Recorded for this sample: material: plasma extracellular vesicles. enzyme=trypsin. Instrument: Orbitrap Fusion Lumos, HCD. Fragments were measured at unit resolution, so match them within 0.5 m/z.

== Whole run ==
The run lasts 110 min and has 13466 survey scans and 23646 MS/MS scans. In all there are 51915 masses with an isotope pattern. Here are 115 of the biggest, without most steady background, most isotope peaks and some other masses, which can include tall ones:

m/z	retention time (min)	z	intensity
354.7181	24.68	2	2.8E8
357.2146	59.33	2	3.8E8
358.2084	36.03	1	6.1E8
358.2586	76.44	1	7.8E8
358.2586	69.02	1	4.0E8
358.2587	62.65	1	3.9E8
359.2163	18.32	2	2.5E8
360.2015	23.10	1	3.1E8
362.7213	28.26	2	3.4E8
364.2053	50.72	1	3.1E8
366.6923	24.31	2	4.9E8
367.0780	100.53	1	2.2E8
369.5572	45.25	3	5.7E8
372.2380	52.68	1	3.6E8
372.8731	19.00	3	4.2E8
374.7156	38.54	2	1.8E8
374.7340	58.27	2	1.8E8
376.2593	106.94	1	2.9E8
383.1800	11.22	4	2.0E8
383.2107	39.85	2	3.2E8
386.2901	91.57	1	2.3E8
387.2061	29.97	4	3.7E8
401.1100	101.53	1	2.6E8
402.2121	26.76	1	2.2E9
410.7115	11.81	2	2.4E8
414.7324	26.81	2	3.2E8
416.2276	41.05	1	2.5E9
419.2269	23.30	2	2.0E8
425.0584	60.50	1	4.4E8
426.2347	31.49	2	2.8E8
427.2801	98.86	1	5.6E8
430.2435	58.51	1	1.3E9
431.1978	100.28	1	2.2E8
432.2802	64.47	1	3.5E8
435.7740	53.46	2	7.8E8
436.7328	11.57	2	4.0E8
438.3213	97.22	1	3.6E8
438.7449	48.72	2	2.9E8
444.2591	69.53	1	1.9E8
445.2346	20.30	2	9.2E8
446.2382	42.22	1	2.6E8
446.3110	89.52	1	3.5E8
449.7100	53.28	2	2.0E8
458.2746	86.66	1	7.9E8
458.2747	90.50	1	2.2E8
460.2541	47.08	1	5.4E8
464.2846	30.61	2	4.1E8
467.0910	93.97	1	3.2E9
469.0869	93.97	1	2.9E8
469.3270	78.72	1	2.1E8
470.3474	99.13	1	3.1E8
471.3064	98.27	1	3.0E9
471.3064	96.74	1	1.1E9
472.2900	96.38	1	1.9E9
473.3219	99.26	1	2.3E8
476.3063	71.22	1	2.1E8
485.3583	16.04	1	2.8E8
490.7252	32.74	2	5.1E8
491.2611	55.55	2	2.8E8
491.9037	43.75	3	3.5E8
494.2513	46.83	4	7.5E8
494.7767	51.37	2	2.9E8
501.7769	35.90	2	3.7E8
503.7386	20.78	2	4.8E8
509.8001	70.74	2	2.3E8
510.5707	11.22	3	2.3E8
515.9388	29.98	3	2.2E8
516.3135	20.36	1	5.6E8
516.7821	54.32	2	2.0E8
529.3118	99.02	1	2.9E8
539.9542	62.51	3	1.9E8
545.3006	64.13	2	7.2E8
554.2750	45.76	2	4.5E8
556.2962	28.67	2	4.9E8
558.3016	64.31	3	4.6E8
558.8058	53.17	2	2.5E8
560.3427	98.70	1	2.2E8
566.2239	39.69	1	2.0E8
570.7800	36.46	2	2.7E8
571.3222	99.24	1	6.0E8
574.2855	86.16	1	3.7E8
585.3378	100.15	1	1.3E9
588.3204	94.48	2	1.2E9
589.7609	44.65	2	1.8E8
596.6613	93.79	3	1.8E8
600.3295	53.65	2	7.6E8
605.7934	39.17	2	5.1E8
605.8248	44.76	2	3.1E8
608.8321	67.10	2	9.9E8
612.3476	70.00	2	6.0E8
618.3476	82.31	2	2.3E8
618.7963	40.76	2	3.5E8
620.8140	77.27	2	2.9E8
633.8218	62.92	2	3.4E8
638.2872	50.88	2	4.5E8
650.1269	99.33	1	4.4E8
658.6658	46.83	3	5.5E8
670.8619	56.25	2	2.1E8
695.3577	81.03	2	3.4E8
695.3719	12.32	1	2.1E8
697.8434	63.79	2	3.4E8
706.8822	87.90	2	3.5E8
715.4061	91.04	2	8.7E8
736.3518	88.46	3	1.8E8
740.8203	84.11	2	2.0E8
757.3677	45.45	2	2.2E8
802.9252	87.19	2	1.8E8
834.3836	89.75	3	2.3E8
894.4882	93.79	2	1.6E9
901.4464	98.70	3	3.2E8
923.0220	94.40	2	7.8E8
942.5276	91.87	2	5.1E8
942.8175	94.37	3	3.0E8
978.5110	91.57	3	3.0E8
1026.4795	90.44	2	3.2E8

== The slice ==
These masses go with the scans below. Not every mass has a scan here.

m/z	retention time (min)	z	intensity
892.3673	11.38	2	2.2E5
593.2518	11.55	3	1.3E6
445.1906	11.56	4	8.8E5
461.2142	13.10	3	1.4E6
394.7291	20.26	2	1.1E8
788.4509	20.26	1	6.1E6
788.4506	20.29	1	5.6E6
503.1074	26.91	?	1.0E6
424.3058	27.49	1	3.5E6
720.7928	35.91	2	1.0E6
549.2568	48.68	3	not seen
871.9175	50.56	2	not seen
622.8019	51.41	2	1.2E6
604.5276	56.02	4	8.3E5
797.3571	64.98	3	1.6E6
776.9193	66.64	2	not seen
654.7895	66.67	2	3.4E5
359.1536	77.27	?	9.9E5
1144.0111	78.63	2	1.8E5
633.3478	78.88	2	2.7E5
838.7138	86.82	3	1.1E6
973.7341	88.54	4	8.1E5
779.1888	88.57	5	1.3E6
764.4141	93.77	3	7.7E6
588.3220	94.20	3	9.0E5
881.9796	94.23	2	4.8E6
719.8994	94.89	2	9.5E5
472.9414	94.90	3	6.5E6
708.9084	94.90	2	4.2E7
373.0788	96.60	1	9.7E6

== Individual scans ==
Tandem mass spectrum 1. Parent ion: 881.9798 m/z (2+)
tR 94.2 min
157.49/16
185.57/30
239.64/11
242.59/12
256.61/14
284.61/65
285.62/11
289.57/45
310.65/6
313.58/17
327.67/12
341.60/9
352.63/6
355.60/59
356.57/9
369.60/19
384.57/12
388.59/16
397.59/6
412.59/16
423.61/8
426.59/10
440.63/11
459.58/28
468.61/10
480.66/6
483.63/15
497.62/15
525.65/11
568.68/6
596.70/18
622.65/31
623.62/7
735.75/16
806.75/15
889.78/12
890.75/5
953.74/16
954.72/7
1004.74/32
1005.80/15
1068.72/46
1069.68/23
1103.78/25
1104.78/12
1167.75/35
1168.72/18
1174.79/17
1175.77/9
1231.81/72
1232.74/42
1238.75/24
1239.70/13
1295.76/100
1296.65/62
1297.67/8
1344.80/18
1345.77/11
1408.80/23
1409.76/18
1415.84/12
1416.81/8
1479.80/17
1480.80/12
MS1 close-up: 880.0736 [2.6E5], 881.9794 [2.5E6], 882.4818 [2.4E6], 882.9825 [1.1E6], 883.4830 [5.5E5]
Leading candidate: ALVALGAVDM(+15.99)ALYAVGGR, high
Fragment ions:
157.49,a2 or y1-H2O
185.57,b2
256.61,a3
284.61,b3
289.57,y3
327.67,a4
355.60,b4
356.57,b4 isotope
388.59,y4
440.63,a5
459.58,y5
468.61,b5
497.62,a6
525.65,b6
568.68,a7
596.70,b7
622.65,y6
623.62,y6 isotope
735.75,y7
806.75,y8
953.74,y9
954.72,y9 isotope
1068.72,y10
1069.68,y10 isotope
1167.75,y11
1168.72,y11 isotope
1238.75,y12
1239.70,y12 isotope
1295.76,y13
1296.65,y13 isotope
1408.80,y14
1409.76,y14 isotope

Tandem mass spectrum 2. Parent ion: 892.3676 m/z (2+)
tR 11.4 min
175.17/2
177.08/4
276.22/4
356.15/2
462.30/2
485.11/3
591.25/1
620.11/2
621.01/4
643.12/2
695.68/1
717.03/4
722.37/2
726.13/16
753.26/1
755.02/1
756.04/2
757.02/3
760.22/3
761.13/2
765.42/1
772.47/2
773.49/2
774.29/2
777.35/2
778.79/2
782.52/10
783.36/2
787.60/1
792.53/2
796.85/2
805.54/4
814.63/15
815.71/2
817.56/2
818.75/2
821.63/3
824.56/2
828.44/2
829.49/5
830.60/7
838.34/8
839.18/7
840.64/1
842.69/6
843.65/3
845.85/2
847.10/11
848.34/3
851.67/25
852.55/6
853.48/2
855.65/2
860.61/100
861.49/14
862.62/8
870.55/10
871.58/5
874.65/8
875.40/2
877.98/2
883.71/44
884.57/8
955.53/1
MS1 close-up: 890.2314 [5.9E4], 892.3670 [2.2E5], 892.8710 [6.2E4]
Leading candidate: M(+15.99)ADEAGSEAHREGETR, carrying a sodium ion in place of a proton (+21.982 Da) at an undetermined site, medium
Fragment ions:
276.22,y2
462.30,y4
485.11,b4
829.49,b8
883.71,precursor-H2O++

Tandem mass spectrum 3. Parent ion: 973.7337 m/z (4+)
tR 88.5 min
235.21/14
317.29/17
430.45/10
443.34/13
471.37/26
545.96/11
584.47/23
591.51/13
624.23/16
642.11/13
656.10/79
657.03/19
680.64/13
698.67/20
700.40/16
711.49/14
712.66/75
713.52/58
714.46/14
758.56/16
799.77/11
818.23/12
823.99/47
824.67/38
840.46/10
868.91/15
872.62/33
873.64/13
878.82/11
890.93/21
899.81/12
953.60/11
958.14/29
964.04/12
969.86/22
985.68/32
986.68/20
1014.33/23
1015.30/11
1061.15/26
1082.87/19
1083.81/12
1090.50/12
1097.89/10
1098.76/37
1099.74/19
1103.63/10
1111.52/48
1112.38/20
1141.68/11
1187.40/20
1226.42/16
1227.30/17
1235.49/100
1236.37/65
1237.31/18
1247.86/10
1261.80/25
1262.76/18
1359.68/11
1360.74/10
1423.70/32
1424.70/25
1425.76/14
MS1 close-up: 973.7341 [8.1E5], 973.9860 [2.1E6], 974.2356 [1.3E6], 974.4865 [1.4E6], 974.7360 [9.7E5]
Leading candidate: SFVHLEPM(+15.99)SHELPC(+47.98)GHTQTVQAHYILNGGTLLGLK, medium
Fragment ions:
235.21,b2
317.29,y3
430.45,y4
443.34,a4
471.37,b4
584.47,b5
591.51,b10++
656.10,b11++
712.66,b12++
758.56,y8
799.77,y15++
823.99,y23+++
872.62,y9
873.64,y9 isotope
899.81,y17++
985.68,y10
986.68,y10 isotope
1014.33,y19++
1082.87,y20++
1098.76,y11
1099.74,y11 isotope
1103.63,y30+++
1111.52,y21++
1235.49,y23++
1247.86,b22++
1261.80,y12
1262.76,y12 isotope
1423.70,b12
1424.70,b12 isotope

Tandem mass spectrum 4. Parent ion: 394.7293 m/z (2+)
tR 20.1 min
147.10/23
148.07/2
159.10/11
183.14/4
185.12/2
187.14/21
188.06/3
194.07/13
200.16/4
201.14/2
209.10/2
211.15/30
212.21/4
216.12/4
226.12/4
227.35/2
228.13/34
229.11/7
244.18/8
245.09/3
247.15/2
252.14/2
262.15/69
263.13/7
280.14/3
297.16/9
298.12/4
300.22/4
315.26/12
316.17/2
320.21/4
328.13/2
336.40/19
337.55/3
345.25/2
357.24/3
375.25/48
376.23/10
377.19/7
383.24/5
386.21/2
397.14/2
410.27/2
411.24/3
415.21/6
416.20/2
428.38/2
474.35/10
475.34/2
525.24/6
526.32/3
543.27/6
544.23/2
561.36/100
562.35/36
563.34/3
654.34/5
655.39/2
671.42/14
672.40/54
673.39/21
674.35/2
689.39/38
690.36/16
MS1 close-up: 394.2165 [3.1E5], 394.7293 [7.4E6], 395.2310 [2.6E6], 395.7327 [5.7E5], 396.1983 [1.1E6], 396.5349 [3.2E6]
Leading candidate: VQSVIDK, high
Fragment ions:
147.10,y1
200.16,a2
211.15,b2-NH3
228.13,b2
244.18,y2-H2O
262.15,y2
297.16,b3-H2O
315.26,b3
336.40,y6-H2O++
345.25,y6++
357.24,y3-H2O
375.25,y3
376.23,y3 isotope
474.35,y4
475.34,y4 isotope
543.27,y5-H2O
561.36,y5
562.35,y5 isotope
671.42,y6-H2O
672.40,y6-NH3
673.39,y6-NH3 isotope
689.39,y6
690.36,y6 isotope

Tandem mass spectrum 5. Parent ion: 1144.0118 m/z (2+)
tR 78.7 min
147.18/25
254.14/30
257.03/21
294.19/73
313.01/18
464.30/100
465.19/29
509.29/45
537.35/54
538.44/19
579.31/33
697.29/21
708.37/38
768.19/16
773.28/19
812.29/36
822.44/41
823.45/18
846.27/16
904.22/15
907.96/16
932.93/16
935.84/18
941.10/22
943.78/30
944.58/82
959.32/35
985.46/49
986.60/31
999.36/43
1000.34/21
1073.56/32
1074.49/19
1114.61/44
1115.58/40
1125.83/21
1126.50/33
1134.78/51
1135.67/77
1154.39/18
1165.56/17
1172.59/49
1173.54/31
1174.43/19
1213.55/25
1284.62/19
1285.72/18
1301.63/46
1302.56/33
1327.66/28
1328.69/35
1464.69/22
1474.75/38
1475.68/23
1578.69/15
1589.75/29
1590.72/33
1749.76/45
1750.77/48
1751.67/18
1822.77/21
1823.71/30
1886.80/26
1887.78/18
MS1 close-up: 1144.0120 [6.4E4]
Leading candidate: GTLQHC(+57.02)DFNVEYNEDGLFK picked at isotope +1, high
Fragment ions:
147.18,y1
254.14,b3-H2O
294.19,y2
464.30,y4
465.19,y4 isotope
509.29,a5
537.35,b5
538.44,b5 isotope
579.31,y5
697.29,b6
708.37,y6
812.29,b7
822.44,y7
823.45,y7 isotope
943.78,y15++
959.32,b8
985.46,y8
986.60,y8 isotope
1073.56,b9
1074.49,b9 isotope
1114.61,y9
1134.78,precursor-H2O++
1172.59,b10
1173.54,b10 isotope
1213.55,y10
1284.62,b11-NH3
1285.72,b11-NH3 isotope
1301.63,b11
1302.56,b11 isotope
1327.66,y11
1464.69,b12
1474.75,y12
1475.68,y12 isotope
1578.69,b13
1589.75,y13
1590.72,y13 isotope
1749.76,y14
1750.77,y14 isotope
1822.77,b15
1886.80,y15
1887.78,y15 isotope

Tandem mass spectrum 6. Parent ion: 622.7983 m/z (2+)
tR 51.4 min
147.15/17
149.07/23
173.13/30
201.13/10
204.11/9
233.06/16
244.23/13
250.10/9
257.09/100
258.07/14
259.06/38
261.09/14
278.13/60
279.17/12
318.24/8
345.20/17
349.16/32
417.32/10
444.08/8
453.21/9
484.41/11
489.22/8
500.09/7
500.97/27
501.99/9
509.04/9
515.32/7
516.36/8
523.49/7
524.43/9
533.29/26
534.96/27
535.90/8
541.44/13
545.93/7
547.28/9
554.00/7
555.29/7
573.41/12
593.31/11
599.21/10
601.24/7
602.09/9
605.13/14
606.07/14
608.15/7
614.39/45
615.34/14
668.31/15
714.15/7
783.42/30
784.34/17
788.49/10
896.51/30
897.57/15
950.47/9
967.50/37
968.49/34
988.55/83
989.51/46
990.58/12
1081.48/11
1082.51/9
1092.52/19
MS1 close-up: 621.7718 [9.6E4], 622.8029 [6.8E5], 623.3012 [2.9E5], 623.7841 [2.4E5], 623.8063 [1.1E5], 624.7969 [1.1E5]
Leading candidate: YNALDLTNNGK + a sodium ion in place of a proton (+21.982 Da) (site open), fairly high
Fragment ions:
147.15,y1
204.11,y2
250.10,a2
261.09,b2-NH3
278.13,b2
318.24,y3
349.16,b3
484.41,y9++
515.32,y5-H2O
516.36,y5-NH3
533.29,y5
541.44,y10++
599.21,b5
783.42,y7
784.34,y7 isotope
896.51,y8
897.57,y8 isotope
950.47,y9-NH3
967.50,y9
1081.48,y10 or b10-NH3

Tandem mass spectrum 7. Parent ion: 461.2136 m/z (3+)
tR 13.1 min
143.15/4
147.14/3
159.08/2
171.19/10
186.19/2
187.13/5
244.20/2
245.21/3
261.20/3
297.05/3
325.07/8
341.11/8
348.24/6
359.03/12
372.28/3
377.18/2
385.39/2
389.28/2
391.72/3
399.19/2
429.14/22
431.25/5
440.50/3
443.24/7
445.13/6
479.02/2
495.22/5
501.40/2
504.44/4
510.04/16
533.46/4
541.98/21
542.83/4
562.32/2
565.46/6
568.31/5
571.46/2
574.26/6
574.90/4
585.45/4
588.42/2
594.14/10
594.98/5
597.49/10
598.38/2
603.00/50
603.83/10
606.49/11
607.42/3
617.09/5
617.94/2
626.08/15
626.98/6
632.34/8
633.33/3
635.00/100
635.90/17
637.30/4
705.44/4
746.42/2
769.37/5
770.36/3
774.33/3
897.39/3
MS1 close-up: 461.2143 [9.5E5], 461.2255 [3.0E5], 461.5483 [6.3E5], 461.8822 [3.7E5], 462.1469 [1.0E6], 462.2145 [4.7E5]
Leading candidate: IGEGQQHHM(+15.99)GGSK, high
Fragment ions:
143.15,a2
147.14,y1
171.19,b2
348.24,y4
385.39,y7++
495.22,y5
541.98,y10++
574.90,b11++
597.49,y11-H2O++
606.49,y11++
626.08,y12-H2O++
632.34,y6
633.33,y6 isotope
635.00,y12++
769.37,y7
770.36,y7 isotope
897.39,y8

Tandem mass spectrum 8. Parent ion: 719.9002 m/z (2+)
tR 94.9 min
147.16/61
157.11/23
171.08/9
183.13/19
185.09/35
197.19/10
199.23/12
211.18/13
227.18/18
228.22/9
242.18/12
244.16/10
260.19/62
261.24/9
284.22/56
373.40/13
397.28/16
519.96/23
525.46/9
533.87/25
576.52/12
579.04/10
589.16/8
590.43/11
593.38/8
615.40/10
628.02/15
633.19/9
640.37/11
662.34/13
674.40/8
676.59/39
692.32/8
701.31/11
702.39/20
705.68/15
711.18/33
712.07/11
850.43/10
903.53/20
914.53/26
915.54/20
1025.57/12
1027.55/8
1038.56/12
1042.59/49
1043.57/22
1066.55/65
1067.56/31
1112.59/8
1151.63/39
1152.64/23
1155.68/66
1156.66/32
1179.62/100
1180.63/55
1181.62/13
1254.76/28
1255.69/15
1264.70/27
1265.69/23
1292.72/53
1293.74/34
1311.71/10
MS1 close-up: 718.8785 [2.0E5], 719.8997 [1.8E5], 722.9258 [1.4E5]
Leading candidate: SPVLQDIAGYLLK + a sodium ion in place of a proton (+21.982 Da) (site open), fairly high
Fragment ions:
147.16,y1
157.11,a2
185.09,b2
242.18,y2-H2O
260.19,y2
284.22,b3
373.40,y3
397.28,b4
525.46,b5
593.38,y5
628.02,y11++
662.34,b6
676.59,y12++
711.18,precursor-H2O++
903.53,b9
914.53,y8
1025.57,y9-NH3
1038.56,a10
1042.59,y9
1043.57,y9 isotope
1066.55,b10
1067.56,b10 isotope
1155.68,y10
1156.66,y10 isotope
1179.62,b11
1180.63,b11 isotope
1254.76,y11
1255.69,y11 isotope
1264.70,a12
1292.72,b12
1293.74,b12 isotope

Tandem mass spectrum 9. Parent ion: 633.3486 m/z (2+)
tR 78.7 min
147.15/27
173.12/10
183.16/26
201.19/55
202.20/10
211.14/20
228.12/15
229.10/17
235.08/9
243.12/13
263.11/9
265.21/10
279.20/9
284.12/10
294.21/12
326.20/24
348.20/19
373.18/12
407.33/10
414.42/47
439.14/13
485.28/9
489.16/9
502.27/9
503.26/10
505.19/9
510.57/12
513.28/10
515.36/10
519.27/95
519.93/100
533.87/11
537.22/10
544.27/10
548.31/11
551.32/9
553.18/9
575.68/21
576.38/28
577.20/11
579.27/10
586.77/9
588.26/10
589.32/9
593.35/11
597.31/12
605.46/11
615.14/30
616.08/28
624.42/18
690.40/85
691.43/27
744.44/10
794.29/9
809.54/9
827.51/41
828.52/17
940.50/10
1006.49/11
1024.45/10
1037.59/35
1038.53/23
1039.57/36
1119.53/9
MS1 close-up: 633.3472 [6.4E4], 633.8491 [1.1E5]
Leading candidate: DLPIHPGEIFK, high
Fragment ions:
147.15,y1
201.19,a2
211.14,b2-H2O
229.10,b2
294.21,y2
326.20,b3
407.33,y3
414.42,y7++
439.14,b4
519.27,y9++ or y4-NH3
548.31,a5
576.38,b5
577.20,b5 isotope
593.35,y5
624.42,precursor-H2O++
690.40,y6
691.43,y6 isotope
827.51,y7
828.52,y7 isotope
940.50,y8
1037.59,y9
1038.53,y9 isotope
1119.53,b10

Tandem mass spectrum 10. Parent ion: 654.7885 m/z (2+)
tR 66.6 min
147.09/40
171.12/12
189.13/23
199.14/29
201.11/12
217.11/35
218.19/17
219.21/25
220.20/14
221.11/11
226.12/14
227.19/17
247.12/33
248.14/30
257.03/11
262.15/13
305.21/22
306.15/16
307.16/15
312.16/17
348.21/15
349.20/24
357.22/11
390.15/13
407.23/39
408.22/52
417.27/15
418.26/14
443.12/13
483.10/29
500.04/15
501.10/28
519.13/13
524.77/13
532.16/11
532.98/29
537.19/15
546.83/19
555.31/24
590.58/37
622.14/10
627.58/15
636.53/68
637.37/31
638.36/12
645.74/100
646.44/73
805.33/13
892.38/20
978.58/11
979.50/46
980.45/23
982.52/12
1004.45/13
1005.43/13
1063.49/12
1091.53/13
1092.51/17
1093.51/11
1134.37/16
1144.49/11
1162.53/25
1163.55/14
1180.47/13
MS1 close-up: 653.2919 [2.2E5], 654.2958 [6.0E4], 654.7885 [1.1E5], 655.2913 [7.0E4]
Leading candidate: ESLSSYWESAK with a sodium ion in place of a proton (+21.982 Da); the site is not settled, fairly high
Fragment ions:
147.09,y1
189.13,a2
199.14,b2-H2O
201.11,y2-NH3
217.11,b2
218.19,y2
305.21,y3
312.16,b3-H2O
417.27,b4
546.83,y9++
590.58,y10++
645.74,precursor-H2O++
805.33,y6
892.38,y7
979.50,y8
980.45,y8 isotope
1004.45,b8
1063.49,a9
1091.53,b9
1092.51,y9
1093.51,y9 isotope
1144.49,b10-H2O
1162.53,b10
1163.55,b10 isotope

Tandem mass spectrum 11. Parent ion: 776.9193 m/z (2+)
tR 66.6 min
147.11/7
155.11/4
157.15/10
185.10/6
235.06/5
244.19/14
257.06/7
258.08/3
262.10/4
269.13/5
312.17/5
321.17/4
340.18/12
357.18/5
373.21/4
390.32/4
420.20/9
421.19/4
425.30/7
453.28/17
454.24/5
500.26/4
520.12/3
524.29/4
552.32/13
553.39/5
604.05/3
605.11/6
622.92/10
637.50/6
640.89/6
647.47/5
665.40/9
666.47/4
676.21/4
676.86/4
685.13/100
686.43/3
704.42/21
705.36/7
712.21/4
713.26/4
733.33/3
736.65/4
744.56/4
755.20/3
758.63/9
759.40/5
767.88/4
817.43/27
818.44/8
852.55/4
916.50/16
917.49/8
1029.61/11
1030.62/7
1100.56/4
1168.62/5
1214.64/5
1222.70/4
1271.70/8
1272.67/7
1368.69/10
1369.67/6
Leading candidate: AIPGGGALVLGQEQDK, high
Fragment ions:
147.11,y1
157.15,a2
185.10,b2
244.19,y2-H2O
262.10,y2
321.17,b4-H2O
373.21,y3-NH3
390.32,y3
425.30,a6
453.28,b6
454.24,b6 isotope
524.29,b7
637.50,b8
647.47,y5
685.13,y14++
686.43,y6-H2O
704.42,y6
705.36,y6 isotope
817.43,y7
818.44,y7 isotope
916.50,y8
917.49,y8 isotope
1029.61,y9
1030.62,y9 isotope
1100.56,y10
1214.64,y12
1271.70,y13
1272.67,y13 isotope
1368.69,y14
1369.67,y14 isotope

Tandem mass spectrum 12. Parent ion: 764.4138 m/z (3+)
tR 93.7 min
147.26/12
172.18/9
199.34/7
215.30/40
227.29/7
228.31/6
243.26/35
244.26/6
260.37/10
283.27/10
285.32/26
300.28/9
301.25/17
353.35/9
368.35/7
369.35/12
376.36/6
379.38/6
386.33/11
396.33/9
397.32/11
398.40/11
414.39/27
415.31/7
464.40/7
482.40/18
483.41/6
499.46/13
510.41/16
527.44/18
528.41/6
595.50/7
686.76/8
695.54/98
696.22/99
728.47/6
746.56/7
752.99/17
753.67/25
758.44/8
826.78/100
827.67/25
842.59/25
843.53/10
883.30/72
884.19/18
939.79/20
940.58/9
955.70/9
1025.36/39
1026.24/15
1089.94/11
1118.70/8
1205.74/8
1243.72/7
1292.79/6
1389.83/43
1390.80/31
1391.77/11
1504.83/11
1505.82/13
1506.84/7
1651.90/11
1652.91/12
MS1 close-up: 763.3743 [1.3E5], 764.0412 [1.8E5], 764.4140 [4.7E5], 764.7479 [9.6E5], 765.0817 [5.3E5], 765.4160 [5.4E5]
Leading candidate: IEGNLIFDPSSYLPRESLLK, high
Fragment ions:
147.26,y1
215.30,a2
243.26,b2
260.37,y2
283.27,b3-NH3
300.28,b3
386.33,a4
396.33,b4-H2O
397.32,b4-NH3
414.39,b4
415.31,b4 isotope
464.40,y12+++
499.46,a5
510.41,b5-NH3
527.44,b5
528.41,b5 isotope
695.54,y12++
728.47,y6-NH3
752.99,y13++
758.44,precursor-H2O+++
826.78,y14++
842.59,y7
843.53,y7 isotope
883.30,y15++
939.79,y16++
955.70,y8
1025.36,y18++
1089.94,y19++
1118.70,y9
1205.74,y10
1292.79,y11
1389.83,y12
1390.80,y12 isotope
1504.83,y13
1505.82,y13 isotope
1651.90,y14
1652.91,y14 isotope

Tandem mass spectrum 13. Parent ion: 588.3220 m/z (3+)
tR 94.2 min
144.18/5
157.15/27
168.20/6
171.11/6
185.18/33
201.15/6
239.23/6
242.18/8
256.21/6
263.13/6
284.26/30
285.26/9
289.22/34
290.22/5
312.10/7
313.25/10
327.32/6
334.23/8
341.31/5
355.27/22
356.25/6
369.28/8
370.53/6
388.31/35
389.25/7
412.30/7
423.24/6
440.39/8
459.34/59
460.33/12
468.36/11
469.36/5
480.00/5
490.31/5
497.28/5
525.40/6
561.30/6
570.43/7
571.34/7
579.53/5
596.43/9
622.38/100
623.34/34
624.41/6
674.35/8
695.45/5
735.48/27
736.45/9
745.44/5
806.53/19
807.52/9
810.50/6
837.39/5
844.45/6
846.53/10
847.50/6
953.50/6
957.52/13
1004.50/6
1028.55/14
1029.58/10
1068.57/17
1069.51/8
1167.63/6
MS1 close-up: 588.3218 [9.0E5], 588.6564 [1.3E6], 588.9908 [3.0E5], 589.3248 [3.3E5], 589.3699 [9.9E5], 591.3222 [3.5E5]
The same neutral mass as scan 1, in a different charge state and at about the same time. Recurring here: scan 1's y4, y5, y6, y7, y8, y9, y10 and y11.
Leading candidate: ALVALGAVDM(+15.99)ALYAVGGR, high
Fragment ions:
157.15,a2 or y1-H2O
185.18,b2
256.21,a3
284.26,b3
289.22,y3
327.32,a4
355.27,b4
356.25,b4 isotope
388.31,y4
389.25,y4 isotope
440.39,a5
459.34,y5
460.33,y5 isotope
468.36,b5
525.40,b6
596.43,b7
622.38,y6
623.34,y6 isotope
695.45,b8
735.48,y7
736.45,y7 isotope
806.53,y8
807.52,y8 isotope
810.50,b9
846.53,y17++
953.50,y9
957.52,b10
1028.55,b11
1029.58,b11 isotope
1068.57,y10
1069.51,y10 isotope
1167.63,y11

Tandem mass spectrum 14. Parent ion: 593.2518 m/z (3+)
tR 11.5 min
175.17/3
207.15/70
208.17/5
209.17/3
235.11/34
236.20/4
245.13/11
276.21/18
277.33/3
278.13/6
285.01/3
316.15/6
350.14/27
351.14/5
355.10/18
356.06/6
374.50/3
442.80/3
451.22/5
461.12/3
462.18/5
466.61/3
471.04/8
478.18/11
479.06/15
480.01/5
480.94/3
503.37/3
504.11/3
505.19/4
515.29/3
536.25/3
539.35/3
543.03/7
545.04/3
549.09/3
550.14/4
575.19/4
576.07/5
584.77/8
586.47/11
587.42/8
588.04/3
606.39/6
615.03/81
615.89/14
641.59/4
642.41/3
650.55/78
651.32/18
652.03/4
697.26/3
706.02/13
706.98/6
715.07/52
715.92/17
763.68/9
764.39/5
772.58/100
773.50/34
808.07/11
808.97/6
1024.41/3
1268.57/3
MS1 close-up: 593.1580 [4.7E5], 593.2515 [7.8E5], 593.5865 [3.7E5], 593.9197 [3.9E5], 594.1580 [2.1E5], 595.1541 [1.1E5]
Leading candidate: M(+31.99)ADEAGSEAHREGETR, fairly high
Fragment ions:
175.17,y1
207.15,a2
235.11,b2
276.21,y2
350.14,b3
351.14,b3 isotope
442.80,y7++
461.12,b4-H2O
462.18,y4
471.04,y13-H2O+++
478.18,y8++
479.06,b4
480.01,b4 isotope
543.03,y9++
550.14,b5
586.47,y10++
615.03,y11++
650.55,y12++
706.02,y13-H2O++
715.07,y13++
763.68,y14-H2O++ or y14-NH3++
772.58,y14++
808.07,y15++

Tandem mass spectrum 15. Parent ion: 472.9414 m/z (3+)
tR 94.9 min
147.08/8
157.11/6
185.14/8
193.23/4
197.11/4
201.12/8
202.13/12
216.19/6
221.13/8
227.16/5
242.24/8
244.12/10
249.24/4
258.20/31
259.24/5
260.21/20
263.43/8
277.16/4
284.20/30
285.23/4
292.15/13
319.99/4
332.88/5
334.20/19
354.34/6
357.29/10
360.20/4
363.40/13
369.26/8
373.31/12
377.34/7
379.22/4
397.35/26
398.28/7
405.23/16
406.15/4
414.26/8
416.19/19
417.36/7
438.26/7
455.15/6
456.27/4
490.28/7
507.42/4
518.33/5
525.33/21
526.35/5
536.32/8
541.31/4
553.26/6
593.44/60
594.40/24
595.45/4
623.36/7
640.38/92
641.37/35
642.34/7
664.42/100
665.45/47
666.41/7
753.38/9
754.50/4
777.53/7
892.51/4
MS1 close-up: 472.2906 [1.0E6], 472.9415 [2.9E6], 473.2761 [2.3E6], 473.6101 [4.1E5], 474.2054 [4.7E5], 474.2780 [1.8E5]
Against scan 8, this peptide measures about 21.98 Da lighter. The peaks in common include that scan's b2, b3, b4, b5, y1, y2, y3 and y5. Moved by the same mass: that scan's b6 to 640.38, y8 to 892.51.
Leading candidate: SPVLQDIAGYLLK, high
Fragment ions:
147.08,y1
157.11,a2
185.14,b2
242.24,y2-H2O
260.21,y2
284.20,b3
332.88,y6++
373.31,y3
377.34,b7++
379.22,b4-H2O
397.35,b4
398.28,b4 isotope
507.42,b5-H2O
518.33,y4-H2O
525.33,b5
526.35,b5 isotope
536.32,y4
593.44,y5
594.40,y5 isotope
623.36,b6-NH3
640.38,b6
641.37,b6 isotope
664.42,y6
753.38,b7
754.50,b7 isotope
777.53,y7
892.51,y8

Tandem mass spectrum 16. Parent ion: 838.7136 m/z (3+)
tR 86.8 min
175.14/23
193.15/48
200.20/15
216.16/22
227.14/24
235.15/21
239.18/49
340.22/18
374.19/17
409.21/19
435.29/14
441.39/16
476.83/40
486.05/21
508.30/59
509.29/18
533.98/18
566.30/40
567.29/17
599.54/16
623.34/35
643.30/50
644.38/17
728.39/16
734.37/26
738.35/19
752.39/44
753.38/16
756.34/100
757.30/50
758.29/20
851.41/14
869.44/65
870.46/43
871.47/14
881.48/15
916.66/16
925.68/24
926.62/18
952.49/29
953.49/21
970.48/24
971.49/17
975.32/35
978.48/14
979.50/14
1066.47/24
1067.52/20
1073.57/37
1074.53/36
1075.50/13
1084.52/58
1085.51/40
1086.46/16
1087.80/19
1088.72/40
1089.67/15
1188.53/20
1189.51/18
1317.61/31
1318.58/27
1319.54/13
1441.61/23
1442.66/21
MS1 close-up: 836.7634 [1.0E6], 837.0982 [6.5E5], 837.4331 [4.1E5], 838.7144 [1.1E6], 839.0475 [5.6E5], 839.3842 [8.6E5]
Leading candidate: THSDSDILTNIEDPSSHVPEFSS, high
Fragment ions:
175.14,y2-H2O
193.15,y2
239.18,b2
340.22,y3
435.29,b8++
486.05,b9++
566.30,y5
567.29,y5 isotope
599.54,b11++
643.30,b6
644.38,b6 isotope
728.39,a7
738.35,b7-H2O
756.34,b7
757.30,b7 isotope
851.41,b8-H2O
869.44,b8
870.46,b8 isotope
916.66,b17-H2O++
925.68,b17++
952.49,b9-H2O
953.49,b9-H2O isotope
970.48,b9
971.49,b9 isotope
975.32,b18++
1066.47,b10-H2O
1073.57,y10
1084.52,b10
1085.51,b10 isotope
1188.53,y11
1189.51,y11 isotope
1317.61,y12
1318.58,y12 isotope
1441.61,b13
1442.66,b13 isotope

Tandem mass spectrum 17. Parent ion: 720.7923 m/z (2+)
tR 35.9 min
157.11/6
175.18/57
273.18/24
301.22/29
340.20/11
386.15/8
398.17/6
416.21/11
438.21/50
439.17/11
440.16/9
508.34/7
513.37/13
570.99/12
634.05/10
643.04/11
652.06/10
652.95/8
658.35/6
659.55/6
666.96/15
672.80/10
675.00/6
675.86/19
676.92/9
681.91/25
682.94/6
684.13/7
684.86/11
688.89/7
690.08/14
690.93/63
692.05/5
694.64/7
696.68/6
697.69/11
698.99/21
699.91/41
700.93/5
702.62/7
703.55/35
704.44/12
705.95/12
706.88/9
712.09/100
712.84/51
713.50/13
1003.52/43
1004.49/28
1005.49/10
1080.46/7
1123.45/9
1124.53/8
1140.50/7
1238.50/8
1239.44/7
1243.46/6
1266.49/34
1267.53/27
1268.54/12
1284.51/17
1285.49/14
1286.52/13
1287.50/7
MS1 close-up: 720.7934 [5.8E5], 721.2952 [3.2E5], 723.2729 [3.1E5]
Leading candidate: HYDGSYSTFGER + a sodium ion in place of a proton (+21.982 Da) (site open), fairly high
Fragment ions:
157.11,y1-H2O
175.18,y1
273.18,a2
301.22,b2
438.21,b3
439.17,b3 isotope
508.34,y4
570.99,y10++
712.09,precursor-H2O++
1003.52,y9
1004.49,y9 isotope
1080.46,b9
1123.45,y10-NH3
1140.50,y10
1238.50,a11
1266.49,b11
1267.53,b11 isotope

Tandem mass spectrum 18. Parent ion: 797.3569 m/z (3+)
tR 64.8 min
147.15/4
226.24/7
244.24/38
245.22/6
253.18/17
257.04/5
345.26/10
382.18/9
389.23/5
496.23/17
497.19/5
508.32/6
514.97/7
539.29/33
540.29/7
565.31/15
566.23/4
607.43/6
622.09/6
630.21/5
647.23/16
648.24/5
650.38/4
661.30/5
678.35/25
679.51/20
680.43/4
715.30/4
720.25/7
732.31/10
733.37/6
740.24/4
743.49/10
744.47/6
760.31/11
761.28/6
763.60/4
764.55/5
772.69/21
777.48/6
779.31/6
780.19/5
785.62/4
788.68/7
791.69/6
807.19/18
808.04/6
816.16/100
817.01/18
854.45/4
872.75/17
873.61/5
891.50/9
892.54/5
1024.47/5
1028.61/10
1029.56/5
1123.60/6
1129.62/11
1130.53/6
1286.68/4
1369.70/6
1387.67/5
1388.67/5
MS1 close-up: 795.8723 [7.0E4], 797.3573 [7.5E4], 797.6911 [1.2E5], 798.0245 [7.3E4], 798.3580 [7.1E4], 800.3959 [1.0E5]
Leading candidate: DHENC(+47.98)ISGEDITHNGIVYTPK, fairly high
Fragment ions:
147.15,y1
226.24,y2-H2O
244.24,y2
253.18,b2
345.26,y3
382.18,b3
389.23,y7++
496.23,b4
497.19,b4 isotope
508.32,y4
565.31,y10++
607.43,y5
622.09,y11++
630.21,b5-NH3
647.23,b5
648.24,b5 isotope
732.31,a6
760.31,b6
761.28,b6 isotope
772.69,y14++
777.48,y7
807.19,y15-H2O++ or b14++
816.16,y15++
872.75,y16++
891.50,y8
1028.61,y9
1029.56,y9 isotope
1129.62,y10
1130.53,y10 isotope

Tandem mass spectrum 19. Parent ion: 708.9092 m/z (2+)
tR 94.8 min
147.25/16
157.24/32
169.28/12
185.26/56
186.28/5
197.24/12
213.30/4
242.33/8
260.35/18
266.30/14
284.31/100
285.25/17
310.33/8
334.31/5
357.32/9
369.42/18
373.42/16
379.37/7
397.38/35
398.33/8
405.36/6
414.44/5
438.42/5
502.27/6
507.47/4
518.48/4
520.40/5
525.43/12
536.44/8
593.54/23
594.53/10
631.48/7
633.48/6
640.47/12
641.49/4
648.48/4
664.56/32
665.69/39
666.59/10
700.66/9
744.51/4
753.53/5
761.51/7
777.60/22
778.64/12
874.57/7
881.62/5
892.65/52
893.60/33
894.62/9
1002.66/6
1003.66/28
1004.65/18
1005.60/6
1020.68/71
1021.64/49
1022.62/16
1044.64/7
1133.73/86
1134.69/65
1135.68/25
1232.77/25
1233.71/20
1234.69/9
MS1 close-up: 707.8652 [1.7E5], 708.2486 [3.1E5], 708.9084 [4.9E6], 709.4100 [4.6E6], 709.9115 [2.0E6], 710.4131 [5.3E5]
The same neutral mass as scan 15, at another charge and at about the same time. Recurring here: that scan's y1, y2, y3, y4, y5, y6, y7 and y8.
Leading candidate: SPVLQDIAGYLLK, high
Fragment ions:
147.25,y1
157.24,a2
185.26,b2
242.33,y2-H2O
260.35,y2
266.30,b3-H2O
284.31,b3
369.42,a4
373.42,y3
379.37,b4-H2O
397.38,b4
398.33,b4 isotope
507.47,b5-H2O
518.48,y4-H2O
525.43,b5
536.44,y4
593.54,y5
594.53,y5 isotope
640.47,b6
641.49,b6 isotope
664.56,y6
665.69,y12++
753.53,b7
777.60,y7
778.64,y7 isotope
874.57,y8-H2O
881.62,b9
892.65,y8
893.60,y8 isotope
1002.66,y9-H2O
1003.66,y9-NH3
1004.65,y9-NH3 isotope
1020.68,y9
1021.64,y9 isotope
1044.64,b10
1133.73,y10
1134.69,y10 isotope
1232.77,y11
1233.71,y11 isotope

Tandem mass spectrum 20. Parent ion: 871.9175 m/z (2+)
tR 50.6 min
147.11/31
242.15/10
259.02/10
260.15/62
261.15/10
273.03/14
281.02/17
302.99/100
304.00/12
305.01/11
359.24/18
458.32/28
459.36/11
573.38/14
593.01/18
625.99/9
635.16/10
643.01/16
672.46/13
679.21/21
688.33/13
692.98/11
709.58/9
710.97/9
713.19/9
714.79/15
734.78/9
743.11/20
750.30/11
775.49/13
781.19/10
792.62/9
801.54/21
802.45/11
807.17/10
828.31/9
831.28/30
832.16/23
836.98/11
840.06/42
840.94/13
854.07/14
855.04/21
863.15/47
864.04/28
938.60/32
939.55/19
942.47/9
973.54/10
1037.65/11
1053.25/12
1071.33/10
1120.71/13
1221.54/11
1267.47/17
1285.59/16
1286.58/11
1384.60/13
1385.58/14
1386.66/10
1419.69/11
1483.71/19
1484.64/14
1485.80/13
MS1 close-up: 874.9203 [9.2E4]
Leading candidate: EEGNEM(+15.99)VHEVDVVIK, high
Fragment ions:
147.11,y1
259.02,b2
260.15,y2
359.24,y3
458.32,y4
459.36,y4 isotope
573.38,y5
593.01,y10++
672.46,y6
688.33,b6-H2O
692.98,b12++
743.11,y13++
801.54,y7
802.45,y7 isotope
863.15,precursor-H2O++
938.60,y8
939.55,y8 isotope
942.47,b8
1037.65,y9
1071.33,b9
1267.47,b11-H2O
1285.59,b11
1286.58,b11 isotope
1384.60,b12
1385.58,b12 isotope
1483.71,b13
1484.64,b13 isotope

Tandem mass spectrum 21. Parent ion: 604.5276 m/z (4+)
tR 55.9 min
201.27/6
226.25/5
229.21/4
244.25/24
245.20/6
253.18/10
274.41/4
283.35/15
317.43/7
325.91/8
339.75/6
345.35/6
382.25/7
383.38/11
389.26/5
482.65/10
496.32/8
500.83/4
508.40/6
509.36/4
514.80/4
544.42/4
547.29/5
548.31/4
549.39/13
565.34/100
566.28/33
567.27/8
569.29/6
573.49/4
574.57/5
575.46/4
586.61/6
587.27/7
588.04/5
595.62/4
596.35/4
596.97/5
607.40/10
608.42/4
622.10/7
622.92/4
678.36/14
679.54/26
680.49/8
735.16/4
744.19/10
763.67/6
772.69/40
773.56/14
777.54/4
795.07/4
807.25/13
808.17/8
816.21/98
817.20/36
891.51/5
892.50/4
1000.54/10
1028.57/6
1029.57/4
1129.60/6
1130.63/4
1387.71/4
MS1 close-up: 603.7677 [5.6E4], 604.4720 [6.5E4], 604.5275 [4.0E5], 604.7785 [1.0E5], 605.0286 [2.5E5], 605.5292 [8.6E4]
Leading candidate: no reliable match

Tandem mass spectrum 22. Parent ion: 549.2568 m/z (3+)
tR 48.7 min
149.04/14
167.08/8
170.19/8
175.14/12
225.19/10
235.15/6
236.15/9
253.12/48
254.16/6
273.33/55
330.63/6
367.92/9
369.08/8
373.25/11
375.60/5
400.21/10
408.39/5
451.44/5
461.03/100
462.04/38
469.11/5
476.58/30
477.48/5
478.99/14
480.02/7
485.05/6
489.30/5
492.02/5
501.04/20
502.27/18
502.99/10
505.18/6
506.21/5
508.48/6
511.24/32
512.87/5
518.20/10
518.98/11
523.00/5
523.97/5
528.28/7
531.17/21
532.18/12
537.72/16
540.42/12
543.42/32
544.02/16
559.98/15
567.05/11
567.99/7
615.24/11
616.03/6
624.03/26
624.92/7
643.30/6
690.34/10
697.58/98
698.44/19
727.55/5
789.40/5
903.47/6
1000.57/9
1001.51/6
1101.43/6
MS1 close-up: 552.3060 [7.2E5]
Leading candidate: DHFQDTLEDVRDR, high
Fragment ions:
175.14,y1
225.19,a2
235.15,b2-H2O
253.12,b2
273.33,y4++
330.63,y5++
400.21,b3
511.24,y12+++ or b4-NH3
543.42,precursor-H2O+++
559.98,y9++
624.03,y10++
697.58,y11++
789.40,y6
1101.43,b9

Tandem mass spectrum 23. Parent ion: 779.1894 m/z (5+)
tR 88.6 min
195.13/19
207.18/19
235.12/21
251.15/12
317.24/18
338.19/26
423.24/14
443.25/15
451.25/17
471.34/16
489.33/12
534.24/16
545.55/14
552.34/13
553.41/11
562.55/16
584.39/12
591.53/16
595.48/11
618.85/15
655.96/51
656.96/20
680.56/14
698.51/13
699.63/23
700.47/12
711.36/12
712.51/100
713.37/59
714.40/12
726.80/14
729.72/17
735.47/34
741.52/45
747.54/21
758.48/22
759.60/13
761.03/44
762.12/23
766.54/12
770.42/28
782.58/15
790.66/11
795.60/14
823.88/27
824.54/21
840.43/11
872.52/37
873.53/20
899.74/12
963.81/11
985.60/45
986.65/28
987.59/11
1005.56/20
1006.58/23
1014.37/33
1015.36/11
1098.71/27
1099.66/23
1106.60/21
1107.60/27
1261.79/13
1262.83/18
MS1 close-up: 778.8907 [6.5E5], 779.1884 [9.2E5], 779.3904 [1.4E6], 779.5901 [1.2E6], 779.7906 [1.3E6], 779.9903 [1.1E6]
Leading candidate: SFVHLEPM(+15.99)SHELPC(+47.98)GHTQTVQAHYILNGGTLLGLK, medium
Fragment ions:
235.12,b2
317.24,y3
443.25,a4
471.34,b4
584.39,b5
591.53,b10++
655.96,b11++
712.51,b12++
735.47,y14++
741.52,y21+++ or y8-NH3
758.48,y8
759.60,y8 isotope
761.03,b13++
872.52,y9
873.53,y9 isotope
899.74,y17++
963.81,y18++
985.60,y10
986.65,y10 isotope
1014.37,y19++
1098.71,y11
1099.66,y11 isotope
1261.79,y12

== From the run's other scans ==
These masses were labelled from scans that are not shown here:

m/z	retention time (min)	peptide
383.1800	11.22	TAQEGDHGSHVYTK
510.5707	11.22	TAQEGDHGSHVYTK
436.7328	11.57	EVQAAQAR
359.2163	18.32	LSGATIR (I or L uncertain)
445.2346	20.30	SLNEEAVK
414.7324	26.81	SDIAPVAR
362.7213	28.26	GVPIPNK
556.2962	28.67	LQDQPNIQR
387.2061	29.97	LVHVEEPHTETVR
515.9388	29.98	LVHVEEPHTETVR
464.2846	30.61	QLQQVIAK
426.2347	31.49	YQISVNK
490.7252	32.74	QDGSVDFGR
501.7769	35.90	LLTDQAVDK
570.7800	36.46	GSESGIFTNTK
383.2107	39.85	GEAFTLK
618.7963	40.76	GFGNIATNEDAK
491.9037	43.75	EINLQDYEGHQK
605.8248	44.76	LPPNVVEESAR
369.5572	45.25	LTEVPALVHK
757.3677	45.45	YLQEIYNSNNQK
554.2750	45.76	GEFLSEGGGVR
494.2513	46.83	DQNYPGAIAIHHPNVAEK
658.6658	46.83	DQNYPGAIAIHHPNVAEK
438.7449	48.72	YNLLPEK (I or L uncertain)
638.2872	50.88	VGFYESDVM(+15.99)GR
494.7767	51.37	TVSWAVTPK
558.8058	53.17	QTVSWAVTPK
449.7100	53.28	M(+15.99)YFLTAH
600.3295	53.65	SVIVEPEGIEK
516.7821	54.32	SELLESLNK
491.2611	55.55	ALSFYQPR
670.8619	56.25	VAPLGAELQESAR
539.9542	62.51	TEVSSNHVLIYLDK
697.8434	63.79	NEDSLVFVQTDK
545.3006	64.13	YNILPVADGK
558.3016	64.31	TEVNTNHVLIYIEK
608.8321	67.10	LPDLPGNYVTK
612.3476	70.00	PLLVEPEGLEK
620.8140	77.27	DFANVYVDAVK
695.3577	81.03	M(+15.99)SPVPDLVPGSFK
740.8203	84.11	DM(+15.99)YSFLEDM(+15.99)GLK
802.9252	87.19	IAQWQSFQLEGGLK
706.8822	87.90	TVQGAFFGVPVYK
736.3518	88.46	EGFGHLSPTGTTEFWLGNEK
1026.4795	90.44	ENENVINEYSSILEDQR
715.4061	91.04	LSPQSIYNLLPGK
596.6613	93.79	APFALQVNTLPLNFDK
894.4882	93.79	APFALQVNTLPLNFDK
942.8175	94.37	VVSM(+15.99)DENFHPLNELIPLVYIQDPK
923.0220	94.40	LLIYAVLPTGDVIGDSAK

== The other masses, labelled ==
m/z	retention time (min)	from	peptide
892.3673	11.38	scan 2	M(+15.99)ADEAGSEAHREGETR with a sodium ion in place of a proton (+21.982 Da) (unlocalised) (uncertain)
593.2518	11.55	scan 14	M(+31.99)ADEAGSEAHREGETR
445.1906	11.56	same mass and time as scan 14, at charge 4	M(+31.99)ADEAGSEAHREGETR
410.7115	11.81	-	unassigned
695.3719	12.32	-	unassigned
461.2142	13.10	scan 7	IGEGQQHHM(+15.99)GGSK
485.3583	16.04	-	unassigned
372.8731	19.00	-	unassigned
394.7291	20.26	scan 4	VQSVIDK
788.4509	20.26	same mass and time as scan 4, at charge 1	VQSVIDK
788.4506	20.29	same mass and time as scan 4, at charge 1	VQSVIDK
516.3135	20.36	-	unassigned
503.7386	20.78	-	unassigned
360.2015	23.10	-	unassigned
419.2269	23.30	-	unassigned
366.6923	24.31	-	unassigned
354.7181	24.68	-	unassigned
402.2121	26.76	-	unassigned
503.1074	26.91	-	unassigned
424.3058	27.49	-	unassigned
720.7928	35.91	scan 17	HYDGSYSTFGER + a sodium ion in place of a proton (+21.982 Da) (site open)
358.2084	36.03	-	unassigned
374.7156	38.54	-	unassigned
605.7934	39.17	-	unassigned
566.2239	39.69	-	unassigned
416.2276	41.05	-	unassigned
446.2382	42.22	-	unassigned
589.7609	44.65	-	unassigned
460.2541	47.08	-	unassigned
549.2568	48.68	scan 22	DHFQDTLEDVRDR
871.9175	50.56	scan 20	EEGNEM(+15.99)VHEVDVVIK
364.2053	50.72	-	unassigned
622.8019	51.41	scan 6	YNALDLTNNGK with a sodium ion in place of a proton (+21.982 Da) (unlocalised)
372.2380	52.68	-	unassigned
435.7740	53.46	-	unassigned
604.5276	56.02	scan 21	unassigned
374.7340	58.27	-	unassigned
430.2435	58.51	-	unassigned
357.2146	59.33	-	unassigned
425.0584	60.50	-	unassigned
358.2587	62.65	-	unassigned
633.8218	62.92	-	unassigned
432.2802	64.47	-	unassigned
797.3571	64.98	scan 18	DHENC(+47.98)ISGEDITHNGIVYTPK
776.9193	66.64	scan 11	AIPGGGALVLGQEQDK
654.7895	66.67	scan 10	ESLSSYWESAK and a sodium ion in place of a proton (+21.982 Da), position not fixed by the fragments
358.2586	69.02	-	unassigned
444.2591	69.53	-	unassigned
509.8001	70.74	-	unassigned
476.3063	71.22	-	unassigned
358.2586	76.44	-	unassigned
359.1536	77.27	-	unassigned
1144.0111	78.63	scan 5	GTLQHC(+57.02)DFNVEYNEDGLFK picked at isotope +1
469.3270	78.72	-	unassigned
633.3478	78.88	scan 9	DLPIHPGEIFK
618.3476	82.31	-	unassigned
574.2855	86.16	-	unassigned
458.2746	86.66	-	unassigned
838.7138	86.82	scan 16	THSDSDILTNIEDPSSHVPEFSS
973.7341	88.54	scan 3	SFVHLEPM(+15.99)SHELPC(+47.98)GHTQTVQAHYILNGGTLLGLK (uncertain)
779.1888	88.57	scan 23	SFVHLEPM(+15.99)SHELPC(+47.98)GHTQTVQAHYILNGGTLLGLK (uncertain)
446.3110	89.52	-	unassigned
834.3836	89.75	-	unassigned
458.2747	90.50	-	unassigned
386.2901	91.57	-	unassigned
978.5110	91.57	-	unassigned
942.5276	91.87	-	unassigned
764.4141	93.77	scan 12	IEGNLIFDPSSYLPRESLLK
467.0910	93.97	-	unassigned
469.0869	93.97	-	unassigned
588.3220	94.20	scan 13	ALVALGAVDM(+15.99)ALYAVGGR
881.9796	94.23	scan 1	ALVALGAVDM(+15.99)ALYAVGGR
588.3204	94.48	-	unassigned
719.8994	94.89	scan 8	SPVLQDIAGYLLK and a sodium ion in place of a proton (+21.982 Da), position not fixed by the fragments
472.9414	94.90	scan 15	SPVLQDIAGYLLK
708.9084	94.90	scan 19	SPVLQDIAGYLLK
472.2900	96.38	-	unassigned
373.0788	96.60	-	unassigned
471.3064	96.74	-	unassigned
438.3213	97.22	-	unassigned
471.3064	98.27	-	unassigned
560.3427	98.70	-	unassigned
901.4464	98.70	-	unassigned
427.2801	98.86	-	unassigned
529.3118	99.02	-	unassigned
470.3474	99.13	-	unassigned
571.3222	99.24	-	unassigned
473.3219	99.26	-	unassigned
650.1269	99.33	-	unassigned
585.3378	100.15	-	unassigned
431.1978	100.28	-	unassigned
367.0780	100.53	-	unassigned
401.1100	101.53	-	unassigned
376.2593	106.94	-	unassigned